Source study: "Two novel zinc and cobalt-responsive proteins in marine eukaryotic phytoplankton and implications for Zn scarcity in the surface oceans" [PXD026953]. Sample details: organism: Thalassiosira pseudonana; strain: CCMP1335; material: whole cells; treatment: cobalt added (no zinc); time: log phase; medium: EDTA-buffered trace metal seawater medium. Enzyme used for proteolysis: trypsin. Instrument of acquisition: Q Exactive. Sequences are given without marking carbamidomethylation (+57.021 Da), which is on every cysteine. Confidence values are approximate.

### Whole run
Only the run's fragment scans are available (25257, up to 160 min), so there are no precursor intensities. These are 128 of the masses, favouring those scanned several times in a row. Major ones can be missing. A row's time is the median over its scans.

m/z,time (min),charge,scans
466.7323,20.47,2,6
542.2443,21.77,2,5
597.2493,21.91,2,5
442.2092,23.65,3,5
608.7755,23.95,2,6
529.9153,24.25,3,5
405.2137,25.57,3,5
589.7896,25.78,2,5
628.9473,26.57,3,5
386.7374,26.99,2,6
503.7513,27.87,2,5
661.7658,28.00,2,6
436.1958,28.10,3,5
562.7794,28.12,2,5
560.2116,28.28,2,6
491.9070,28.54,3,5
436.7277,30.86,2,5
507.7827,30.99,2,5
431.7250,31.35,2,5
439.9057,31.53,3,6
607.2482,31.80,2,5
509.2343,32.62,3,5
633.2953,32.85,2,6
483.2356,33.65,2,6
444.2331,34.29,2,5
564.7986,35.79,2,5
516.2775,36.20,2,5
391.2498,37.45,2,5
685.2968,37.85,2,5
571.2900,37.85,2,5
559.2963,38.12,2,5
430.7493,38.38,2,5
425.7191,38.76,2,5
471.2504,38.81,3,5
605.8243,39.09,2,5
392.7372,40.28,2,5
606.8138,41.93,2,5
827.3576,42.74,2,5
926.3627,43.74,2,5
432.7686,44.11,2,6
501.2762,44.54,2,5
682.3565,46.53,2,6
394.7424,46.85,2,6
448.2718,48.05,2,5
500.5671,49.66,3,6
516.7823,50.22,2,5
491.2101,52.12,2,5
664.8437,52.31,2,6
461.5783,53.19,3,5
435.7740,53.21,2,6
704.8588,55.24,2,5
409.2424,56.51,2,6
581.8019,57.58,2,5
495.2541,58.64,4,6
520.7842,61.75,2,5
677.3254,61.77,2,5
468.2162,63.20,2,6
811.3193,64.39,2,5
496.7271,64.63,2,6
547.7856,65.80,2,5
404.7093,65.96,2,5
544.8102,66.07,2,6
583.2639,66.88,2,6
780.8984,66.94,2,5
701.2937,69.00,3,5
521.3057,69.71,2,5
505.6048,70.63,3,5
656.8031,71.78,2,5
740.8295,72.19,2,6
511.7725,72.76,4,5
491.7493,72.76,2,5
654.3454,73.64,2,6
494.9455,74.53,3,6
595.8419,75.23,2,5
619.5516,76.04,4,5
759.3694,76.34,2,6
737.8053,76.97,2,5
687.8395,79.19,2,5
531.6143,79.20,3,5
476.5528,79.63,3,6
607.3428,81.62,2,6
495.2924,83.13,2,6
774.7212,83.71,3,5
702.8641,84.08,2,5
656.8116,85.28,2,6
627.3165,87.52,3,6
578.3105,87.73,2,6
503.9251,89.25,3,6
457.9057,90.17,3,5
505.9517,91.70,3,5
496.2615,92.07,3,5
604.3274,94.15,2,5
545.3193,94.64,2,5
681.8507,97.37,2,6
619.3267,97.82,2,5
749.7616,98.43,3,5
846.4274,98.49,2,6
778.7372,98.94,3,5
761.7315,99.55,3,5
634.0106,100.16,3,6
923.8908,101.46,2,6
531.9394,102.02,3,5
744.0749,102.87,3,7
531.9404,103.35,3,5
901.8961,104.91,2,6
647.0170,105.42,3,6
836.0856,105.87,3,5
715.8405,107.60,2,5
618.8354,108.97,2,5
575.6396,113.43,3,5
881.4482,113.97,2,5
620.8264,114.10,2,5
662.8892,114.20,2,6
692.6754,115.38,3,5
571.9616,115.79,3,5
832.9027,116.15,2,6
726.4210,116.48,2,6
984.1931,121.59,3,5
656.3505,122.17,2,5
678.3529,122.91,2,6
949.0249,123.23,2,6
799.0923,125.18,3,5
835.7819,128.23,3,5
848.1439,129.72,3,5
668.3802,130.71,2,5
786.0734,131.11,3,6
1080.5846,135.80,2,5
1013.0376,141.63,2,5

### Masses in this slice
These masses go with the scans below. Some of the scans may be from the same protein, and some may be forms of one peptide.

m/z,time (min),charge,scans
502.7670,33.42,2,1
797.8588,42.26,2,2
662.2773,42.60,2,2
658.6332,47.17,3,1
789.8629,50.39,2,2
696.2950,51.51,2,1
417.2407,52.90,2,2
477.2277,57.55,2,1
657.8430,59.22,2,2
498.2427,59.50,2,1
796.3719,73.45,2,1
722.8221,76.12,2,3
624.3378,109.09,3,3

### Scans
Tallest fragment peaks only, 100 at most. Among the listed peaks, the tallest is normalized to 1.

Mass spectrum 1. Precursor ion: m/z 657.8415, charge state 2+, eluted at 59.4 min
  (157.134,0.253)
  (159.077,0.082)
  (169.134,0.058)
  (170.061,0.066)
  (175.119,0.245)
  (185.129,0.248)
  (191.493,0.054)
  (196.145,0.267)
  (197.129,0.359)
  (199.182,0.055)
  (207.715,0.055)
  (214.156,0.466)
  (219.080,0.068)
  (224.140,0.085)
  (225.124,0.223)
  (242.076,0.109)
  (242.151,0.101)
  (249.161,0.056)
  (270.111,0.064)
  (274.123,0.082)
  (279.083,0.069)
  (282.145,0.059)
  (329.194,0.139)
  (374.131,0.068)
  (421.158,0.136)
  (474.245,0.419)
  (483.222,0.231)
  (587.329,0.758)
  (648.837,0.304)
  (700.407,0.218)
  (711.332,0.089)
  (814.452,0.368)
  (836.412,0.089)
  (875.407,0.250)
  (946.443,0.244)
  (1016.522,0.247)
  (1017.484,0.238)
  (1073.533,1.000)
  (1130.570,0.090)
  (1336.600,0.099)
Top candidate: QLGSDNLLNNAR, 0.99
Assignments: y1 175.119, y4 474.245, y5 587.329, y6 700.407, y7 814.452, y9 1016.522, y10 1073.533, b2 242.151, b2-H2O 224.140, b2-NH3 225.124, b3-NH3 282.145, b5-H2O 483.222, b7-NH3 711.332, a2 214.156, prec-H2O^2 648.837, GSDN internal 374.131

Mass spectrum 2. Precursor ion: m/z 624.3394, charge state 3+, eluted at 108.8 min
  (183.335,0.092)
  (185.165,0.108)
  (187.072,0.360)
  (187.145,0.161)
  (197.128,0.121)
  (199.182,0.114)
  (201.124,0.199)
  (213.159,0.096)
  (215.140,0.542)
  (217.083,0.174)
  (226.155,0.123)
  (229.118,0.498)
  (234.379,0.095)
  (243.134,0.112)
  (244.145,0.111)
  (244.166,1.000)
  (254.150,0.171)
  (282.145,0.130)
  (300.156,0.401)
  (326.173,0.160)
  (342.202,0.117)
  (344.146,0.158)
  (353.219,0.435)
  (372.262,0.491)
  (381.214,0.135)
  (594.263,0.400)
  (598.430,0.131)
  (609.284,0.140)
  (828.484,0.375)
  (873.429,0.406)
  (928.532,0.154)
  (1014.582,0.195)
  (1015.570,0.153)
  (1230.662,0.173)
Top candidate: EGLVELTDSVDDIIKPK, 0.99
Assignments: y2 244.166, y3 372.262, y5 598.430, y7 828.484, y9 1014.582, y11 1230.662, b2 187.072, b3 300.156, y2-H2O 226.155, b3-H2O 282.145, b4-H2O 381.214, LV-CO internal 185.165, LT-CO internal 187.145, LT-H2O internal 197.128, VE-CO internal 201.124, LV internal 213.159, LT internal 215.140, TD internal 217.083, VE internal 229.118, EL internal 243.134, LVE internal 342.202, DDI internal 344.146

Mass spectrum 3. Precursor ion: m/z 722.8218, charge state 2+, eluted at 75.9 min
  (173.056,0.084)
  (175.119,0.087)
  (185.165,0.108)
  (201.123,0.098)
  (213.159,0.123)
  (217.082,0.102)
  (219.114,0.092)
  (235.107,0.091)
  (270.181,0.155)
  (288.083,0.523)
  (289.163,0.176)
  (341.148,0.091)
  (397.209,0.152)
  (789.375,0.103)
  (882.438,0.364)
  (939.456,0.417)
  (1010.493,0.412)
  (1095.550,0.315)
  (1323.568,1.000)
Top candidate: DGDFAGPTTWSYK, 0.99
Assignments: y3 397.209, y7 882.438, y8 939.456, y9 1010.493, b2 173.056, b3 288.083, FA internal 219.114

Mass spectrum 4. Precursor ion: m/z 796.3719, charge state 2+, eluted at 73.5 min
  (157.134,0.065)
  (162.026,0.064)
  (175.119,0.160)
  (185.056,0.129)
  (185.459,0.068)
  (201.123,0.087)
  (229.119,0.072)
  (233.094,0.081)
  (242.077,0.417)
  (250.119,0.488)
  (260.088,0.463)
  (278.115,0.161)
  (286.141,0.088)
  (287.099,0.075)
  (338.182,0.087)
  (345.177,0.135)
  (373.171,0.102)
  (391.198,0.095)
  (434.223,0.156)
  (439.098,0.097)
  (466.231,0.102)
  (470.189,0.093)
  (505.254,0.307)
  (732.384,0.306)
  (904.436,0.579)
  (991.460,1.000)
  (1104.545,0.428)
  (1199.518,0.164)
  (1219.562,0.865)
Top candidate: DSGIDLSGDNLAMQR, 0.99
Assignments: y1 175.119, y3 434.223, y4 505.254, y6 732.384, y8 904.436, y9 991.460, y10 1104.545, y11 1219.562, b3 260.088, b4 373.171, b2-H2O 185.056, b3-H2O 242.077, b5-H2O 470.189, a4 345.177, LS internal 201.123, ID internal 229.119, GID internal 286.141, GDN internal 287.099

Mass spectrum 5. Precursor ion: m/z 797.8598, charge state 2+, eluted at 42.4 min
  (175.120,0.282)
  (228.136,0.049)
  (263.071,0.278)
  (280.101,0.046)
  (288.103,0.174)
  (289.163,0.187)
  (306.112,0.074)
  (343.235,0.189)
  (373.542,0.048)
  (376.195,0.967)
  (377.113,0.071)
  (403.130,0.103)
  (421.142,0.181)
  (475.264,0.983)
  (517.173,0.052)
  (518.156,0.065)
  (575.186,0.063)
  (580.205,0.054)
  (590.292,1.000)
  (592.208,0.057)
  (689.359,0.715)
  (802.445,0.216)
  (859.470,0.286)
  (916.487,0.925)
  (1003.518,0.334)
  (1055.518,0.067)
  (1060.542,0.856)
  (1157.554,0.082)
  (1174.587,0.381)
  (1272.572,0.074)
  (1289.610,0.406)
Top candidate: GTM(ox)DNGSGGIVDVSNR, 0.99
Assignments: y1 175.120, y2 289.163, y3 376.195, y4 475.264, y5 590.292, y6 689.359, y7 802.445, y8 859.470, y9 916.487, y10 1003.518, y11 1060.542, y12 1174.587, y13 1289.610, b3 306.112, b4 421.142, b6 592.208, y12-NH3 1157.554, b3-H2O 288.103, b4-H2O 403.130, b5-H2O 517.173, b5-NH3 518.156, GGI internal 228.136, M(ox)D internal 263.071, M(ox)DN internal 377.113

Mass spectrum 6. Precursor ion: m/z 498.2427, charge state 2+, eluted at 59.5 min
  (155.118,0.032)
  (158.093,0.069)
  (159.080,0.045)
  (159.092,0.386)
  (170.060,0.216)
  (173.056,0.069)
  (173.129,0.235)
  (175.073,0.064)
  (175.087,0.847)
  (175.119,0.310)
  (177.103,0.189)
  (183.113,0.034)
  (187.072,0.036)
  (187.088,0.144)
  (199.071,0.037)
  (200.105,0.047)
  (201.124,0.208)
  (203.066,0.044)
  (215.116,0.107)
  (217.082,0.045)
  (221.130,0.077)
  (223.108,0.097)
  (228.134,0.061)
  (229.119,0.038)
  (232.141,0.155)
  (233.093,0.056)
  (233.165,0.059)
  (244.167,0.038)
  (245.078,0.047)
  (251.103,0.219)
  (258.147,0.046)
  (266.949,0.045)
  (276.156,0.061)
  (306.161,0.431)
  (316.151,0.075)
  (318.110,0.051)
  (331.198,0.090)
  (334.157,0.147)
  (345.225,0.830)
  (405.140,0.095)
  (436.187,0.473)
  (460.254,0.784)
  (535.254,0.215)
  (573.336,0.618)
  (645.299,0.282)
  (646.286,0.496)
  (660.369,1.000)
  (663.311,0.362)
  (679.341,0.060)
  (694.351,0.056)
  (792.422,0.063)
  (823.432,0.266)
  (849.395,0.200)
Top candidate: GDYSIDLGR, 0.99
Assignments: y1 175.119, y2 232.141, y3 345.225, y4 460.254, y5 573.336, y6 660.369, y7 823.432, b2 173.056, y1-NH3 158.093, y2-NH3 215.116, b3-H2O 318.110, b4-H2O 405.140, SI-CO internal 173.129, SI-H2O internal 183.113, SI internal 201.124, YS-CO internal 223.108, ID internal 229.119, YS-H2O internal 233.093, YS internal 251.103, SID internal 316.151

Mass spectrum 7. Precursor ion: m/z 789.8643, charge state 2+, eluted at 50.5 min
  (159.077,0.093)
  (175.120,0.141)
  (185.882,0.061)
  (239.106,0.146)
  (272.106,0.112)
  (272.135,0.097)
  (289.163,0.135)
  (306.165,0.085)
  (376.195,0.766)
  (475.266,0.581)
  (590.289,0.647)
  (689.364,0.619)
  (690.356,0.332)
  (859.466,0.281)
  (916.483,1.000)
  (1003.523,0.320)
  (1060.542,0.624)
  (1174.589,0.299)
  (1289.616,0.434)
Compared with scan 5, this peptide measures about 15.99 Da lighter. Shared peaks include that scan's y5, y6, y8, y9, y10, y11, y12 and y13.
Top candidate: GTMDNGSGGIVDVSNR, 0.99
Assignments: y1 175.120, y2 289.163, y3 376.195, y4 475.266, y5 590.289, y6 689.364, y8 859.466, y9 916.483, y10 1003.523, y11 1060.542, y12 1174.589, y13 1289.616, b2 159.077, y2-NH3 272.135, b3-H2O 272.106

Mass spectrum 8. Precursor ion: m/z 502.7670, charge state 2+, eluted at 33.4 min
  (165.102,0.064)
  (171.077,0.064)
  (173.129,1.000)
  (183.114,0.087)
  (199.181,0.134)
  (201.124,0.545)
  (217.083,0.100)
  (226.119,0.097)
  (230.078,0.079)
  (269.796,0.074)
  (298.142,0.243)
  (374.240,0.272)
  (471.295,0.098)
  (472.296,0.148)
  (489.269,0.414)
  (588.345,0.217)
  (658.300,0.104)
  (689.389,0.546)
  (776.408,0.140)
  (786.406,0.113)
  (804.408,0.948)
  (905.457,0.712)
Top candidate: VTDTVDNIK, 0.99
Assignments: y3 374.240, y4 489.269, y5 588.345, y6 689.389, y7 804.408, y8 905.457, b2 201.124, y7-H2O 786.406, b2-H2O 183.114, b3-H2O 298.142, a2 173.129, TD internal 217.083, DN internal 230.078

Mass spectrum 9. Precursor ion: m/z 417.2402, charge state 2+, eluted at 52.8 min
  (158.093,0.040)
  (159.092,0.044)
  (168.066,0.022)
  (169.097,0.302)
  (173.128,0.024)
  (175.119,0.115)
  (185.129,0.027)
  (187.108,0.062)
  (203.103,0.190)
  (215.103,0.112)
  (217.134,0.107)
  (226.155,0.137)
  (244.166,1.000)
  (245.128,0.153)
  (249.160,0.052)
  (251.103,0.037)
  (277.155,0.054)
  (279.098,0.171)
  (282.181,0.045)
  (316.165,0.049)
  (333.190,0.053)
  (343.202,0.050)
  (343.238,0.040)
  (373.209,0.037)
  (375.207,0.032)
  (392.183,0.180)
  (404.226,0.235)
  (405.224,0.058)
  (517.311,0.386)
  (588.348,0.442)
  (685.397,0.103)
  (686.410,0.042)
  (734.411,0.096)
Top candidate: FPALAASR via the M+1 peak, 0.99
Assignments: y1 175.119, y3 333.190, y4 404.226, y5 517.311, y6 588.348, y7 685.397, y7^2 343.202, b2 245.128, b3 316.165, y1-NH3 158.093, a2 217.134, PAL internal 282.181

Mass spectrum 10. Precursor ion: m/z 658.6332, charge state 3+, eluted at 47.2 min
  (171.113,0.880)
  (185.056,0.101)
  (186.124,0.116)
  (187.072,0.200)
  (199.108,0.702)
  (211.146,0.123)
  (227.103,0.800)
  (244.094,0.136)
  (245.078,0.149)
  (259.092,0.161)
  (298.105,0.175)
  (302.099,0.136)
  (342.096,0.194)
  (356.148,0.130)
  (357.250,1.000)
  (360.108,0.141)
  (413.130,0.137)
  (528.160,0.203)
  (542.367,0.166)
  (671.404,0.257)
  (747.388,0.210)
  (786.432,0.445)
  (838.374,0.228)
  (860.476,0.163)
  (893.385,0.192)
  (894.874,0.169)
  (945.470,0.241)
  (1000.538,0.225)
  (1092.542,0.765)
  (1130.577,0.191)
Top candidate: GLEGEDDEEDVDEGKPLK, 0.90
Assignments: y3 357.250, y5 542.367, y6 671.404, y7 786.432, y9 1000.538, b2 171.113, y16-H2O^2 893.385, GED internal 302.099

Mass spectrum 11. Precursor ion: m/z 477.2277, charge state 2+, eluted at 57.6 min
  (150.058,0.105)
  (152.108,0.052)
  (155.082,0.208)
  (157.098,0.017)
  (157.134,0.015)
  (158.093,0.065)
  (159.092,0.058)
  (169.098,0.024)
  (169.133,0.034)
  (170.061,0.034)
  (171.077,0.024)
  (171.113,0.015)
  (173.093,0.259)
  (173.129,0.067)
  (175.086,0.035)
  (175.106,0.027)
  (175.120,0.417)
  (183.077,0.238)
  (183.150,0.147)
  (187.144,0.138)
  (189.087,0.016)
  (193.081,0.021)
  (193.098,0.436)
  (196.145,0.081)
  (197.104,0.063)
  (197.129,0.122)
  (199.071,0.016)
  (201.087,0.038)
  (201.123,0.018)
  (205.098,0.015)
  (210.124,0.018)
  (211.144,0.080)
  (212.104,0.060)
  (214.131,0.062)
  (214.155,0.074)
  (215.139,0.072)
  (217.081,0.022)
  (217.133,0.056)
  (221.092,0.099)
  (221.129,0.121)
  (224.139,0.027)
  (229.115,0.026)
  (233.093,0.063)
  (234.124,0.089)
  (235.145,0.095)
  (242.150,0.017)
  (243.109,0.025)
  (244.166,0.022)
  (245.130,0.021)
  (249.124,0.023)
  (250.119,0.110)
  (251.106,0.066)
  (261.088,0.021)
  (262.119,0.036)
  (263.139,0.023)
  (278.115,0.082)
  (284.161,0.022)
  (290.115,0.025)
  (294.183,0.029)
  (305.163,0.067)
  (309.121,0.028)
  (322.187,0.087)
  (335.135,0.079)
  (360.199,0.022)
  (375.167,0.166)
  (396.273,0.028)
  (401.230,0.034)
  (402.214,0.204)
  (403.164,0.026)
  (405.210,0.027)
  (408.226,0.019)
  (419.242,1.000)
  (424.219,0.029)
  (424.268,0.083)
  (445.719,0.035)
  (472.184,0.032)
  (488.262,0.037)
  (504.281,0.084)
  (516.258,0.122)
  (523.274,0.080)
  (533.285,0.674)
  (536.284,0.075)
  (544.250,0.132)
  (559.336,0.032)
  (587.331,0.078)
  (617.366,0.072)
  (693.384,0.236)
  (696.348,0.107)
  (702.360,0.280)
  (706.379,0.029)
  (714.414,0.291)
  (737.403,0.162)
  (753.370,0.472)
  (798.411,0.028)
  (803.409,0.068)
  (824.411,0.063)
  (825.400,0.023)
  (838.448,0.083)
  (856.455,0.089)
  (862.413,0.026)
Top candidate: EAGYNPFR, 0.99
Assignments: y1 175.120, y2 322.187, y3 419.242, y4 533.285, y5 696.348, y6 753.370, y7 824.411, b2 201.087, y1-NH3 158.093, y2-NH3 305.163, y3-H2O 401.230, y3-NH3 402.214, y4-NH3 516.258, b2-H2O 183.077, b4-H2O 403.164, a2 173.093, GYN internal 335.135, YNP internal 375.167

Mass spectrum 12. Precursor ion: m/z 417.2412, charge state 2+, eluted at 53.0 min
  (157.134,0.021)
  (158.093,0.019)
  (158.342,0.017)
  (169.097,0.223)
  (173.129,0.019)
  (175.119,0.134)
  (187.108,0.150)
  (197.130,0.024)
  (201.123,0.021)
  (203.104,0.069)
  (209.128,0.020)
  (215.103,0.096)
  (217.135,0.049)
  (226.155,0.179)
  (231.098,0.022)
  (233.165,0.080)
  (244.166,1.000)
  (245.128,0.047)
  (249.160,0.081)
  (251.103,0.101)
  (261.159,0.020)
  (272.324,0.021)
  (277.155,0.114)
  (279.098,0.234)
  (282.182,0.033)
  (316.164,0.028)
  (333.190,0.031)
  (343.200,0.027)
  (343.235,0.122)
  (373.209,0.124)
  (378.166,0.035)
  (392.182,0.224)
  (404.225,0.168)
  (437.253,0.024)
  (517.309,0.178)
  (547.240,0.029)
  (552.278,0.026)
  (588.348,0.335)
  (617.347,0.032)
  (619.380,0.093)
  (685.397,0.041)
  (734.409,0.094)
Top candidate: FPALAASR via the M+1 peak, 0.90
Assignments: y1 175.119, y3 333.190, y4 404.225, y5 517.309, y6 588.348, y7 685.397, y7^2 343.200, b2 245.128, b3 316.164, y1-NH3 158.093, a2 217.135, PAL internal 282.182

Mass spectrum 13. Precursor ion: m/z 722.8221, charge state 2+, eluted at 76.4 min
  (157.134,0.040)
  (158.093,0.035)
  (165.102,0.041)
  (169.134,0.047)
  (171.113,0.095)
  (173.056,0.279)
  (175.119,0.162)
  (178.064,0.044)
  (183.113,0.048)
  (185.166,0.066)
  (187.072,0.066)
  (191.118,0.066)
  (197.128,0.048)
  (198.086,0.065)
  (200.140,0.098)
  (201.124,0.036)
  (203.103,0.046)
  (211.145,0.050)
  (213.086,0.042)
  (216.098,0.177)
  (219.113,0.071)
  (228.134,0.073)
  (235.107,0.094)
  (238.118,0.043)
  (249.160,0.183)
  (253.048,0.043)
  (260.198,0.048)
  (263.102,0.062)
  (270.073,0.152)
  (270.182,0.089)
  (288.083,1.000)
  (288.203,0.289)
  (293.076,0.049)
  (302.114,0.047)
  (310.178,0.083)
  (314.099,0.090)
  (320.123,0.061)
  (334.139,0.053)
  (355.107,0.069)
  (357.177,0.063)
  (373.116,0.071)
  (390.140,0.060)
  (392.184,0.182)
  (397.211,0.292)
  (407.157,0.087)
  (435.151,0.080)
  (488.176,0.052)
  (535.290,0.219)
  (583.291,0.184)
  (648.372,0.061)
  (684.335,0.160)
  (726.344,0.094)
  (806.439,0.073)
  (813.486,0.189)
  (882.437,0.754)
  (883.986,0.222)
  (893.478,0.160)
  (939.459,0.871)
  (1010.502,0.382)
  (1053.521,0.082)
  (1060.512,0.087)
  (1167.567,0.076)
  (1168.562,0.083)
Same precursor as scan 3. Shared peaks include that scan's b2, b3, y3, y7, y8 and y9.
Top candidate: DGDFAGPTTWSYK, 0.99
Assignments: y2 310.178, y3 397.211, y4 583.291, y5 684.335, y7 882.437, y8 939.459, y9 1010.502, b2 173.056, b3 288.083, b4 435.151, b3-H2O 270.073, b5-H2O 488.176, a4 407.157, FA-CO internal 191.118, TT internal 203.103, FA internal 219.113, DF-CO internal 235.107, DF internal 263.102, GDF internal 320.123, DFA internal 334.139, GPTT internal 357.177

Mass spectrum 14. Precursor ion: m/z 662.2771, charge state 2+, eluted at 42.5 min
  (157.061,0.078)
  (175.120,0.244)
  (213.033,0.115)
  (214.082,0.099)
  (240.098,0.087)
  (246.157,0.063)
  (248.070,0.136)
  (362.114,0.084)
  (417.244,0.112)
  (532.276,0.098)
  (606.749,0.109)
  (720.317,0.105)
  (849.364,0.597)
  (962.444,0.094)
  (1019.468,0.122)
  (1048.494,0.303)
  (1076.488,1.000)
Top candidate: SCGGLSDDDIER, 0.99
Assignments: y1 175.120, y3 417.244, y4 532.276, y7 849.364, y8 962.444, y9 1019.468, y10 1076.488, b2 248.070, b4 362.114

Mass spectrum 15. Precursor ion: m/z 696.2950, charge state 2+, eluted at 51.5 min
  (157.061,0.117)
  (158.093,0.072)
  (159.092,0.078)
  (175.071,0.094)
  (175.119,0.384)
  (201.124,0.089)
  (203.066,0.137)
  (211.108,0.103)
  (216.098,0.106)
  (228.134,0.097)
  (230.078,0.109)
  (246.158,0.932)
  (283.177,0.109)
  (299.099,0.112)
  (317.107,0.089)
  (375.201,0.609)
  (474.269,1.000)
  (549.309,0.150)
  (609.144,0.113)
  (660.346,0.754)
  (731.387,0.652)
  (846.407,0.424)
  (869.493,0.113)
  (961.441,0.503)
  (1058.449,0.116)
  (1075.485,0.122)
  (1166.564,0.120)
Top candidate: SDNNDDAWVEAR, 0.99
Assignments: y1 175.119, y2 246.158, y3 375.201, y4 474.269, y5 660.346, y6 731.387, y7 846.407, y8 961.441, y9 1075.485, b2 203.066, b3 317.107, y1-NH3 158.093, y9-NH3 1058.449, b3-H2O 299.099, a2 175.071, DN internal 230.078, imm W 159.092

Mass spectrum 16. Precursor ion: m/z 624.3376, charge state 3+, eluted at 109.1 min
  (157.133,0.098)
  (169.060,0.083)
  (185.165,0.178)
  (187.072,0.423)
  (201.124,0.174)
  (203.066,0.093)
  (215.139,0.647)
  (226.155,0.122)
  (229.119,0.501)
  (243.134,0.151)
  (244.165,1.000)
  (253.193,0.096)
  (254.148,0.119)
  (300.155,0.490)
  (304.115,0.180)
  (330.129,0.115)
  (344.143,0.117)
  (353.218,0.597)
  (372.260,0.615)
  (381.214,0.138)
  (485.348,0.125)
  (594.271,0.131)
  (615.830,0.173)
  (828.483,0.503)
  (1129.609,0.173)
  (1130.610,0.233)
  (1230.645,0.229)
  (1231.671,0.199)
The same precursor as scan 2 and at about the same time. Recurring here: scan 2's b2, b3, y2, y3 and y7.
Top candidate: EGLVELTDSVDDIIKPK, 0.99
Assignments: y2 244.165, y3 372.260, y4 485.348, y7 828.483, y10 1129.609, y11^2 615.830, b2 187.072, b3 300.155, y2-H2O 226.155, b2-H2O 169.060, b4-H2O 381.214, VE-CO internal 201.124, DS internal 203.066, LT internal 215.139, VE internal 229.119, EL internal 243.134, TDS internal 304.115, VDD internal 330.129, DDI internal 344.143, y10 isotope 1130.610

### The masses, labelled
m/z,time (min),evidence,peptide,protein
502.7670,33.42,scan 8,VTDTVDNIK,Uncharacterized protein (B8CE49)
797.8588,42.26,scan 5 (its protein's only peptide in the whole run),GTM(ox)DNGSGGIVDVSNR,Uncharacterized protein (B8CG95) (rests on one peptide)
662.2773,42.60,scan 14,SCGGLSDDDIER,dnaK
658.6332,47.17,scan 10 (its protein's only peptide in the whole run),GLEGEDDEEDVDEGKPLK,Mechanosensitive ion channel MscS domain-containing protein (B8LCJ6) (rests on one peptide)
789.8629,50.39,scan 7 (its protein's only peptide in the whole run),GTMDNGSGGIVDVSNR,Uncharacterized protein (B8CG95) (rests on one peptide)
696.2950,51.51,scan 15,SDNNDDAWVEAR,dnaK
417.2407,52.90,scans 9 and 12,FPALAASR via the M+1 peak,Uncharacterized protein (B8CFP6)
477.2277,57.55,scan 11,EAGYNPFR,Uncharacterized protein (B8CFP6)
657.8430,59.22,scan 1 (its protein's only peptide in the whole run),QLGSDNLLNNAR,rps5 (rests on one peptide)
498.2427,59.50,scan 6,GDYSIDLGR,NDK3
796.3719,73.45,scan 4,DSGIDLSGDNLAMQR,dnaK
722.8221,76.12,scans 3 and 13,DGDFAGPTTWSYK,Uncharacterized protein (B8C575)
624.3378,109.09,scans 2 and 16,EGLVELTDSVDDIIKPK,Uncharacterized protein (B8CFP6)

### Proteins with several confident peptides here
- Scans 2, 9, 11, 12 and 16: 3 peptides of Uncharacterized protein (THAPSDRAFT_25744, B8CFP6, Thalassiosira pseudonana). These scans cover residues 155-171, 246-253 and 286-293 of its 328 residues.
- Scans 4, 14 and 15: 3 peptides of Chaperone, heat shock protein 70 (dnaK, B5YMV8, Thalassiosira pseudonana). These scans cover residues 133-144, 280-294 and 536-547 of its 670 residues.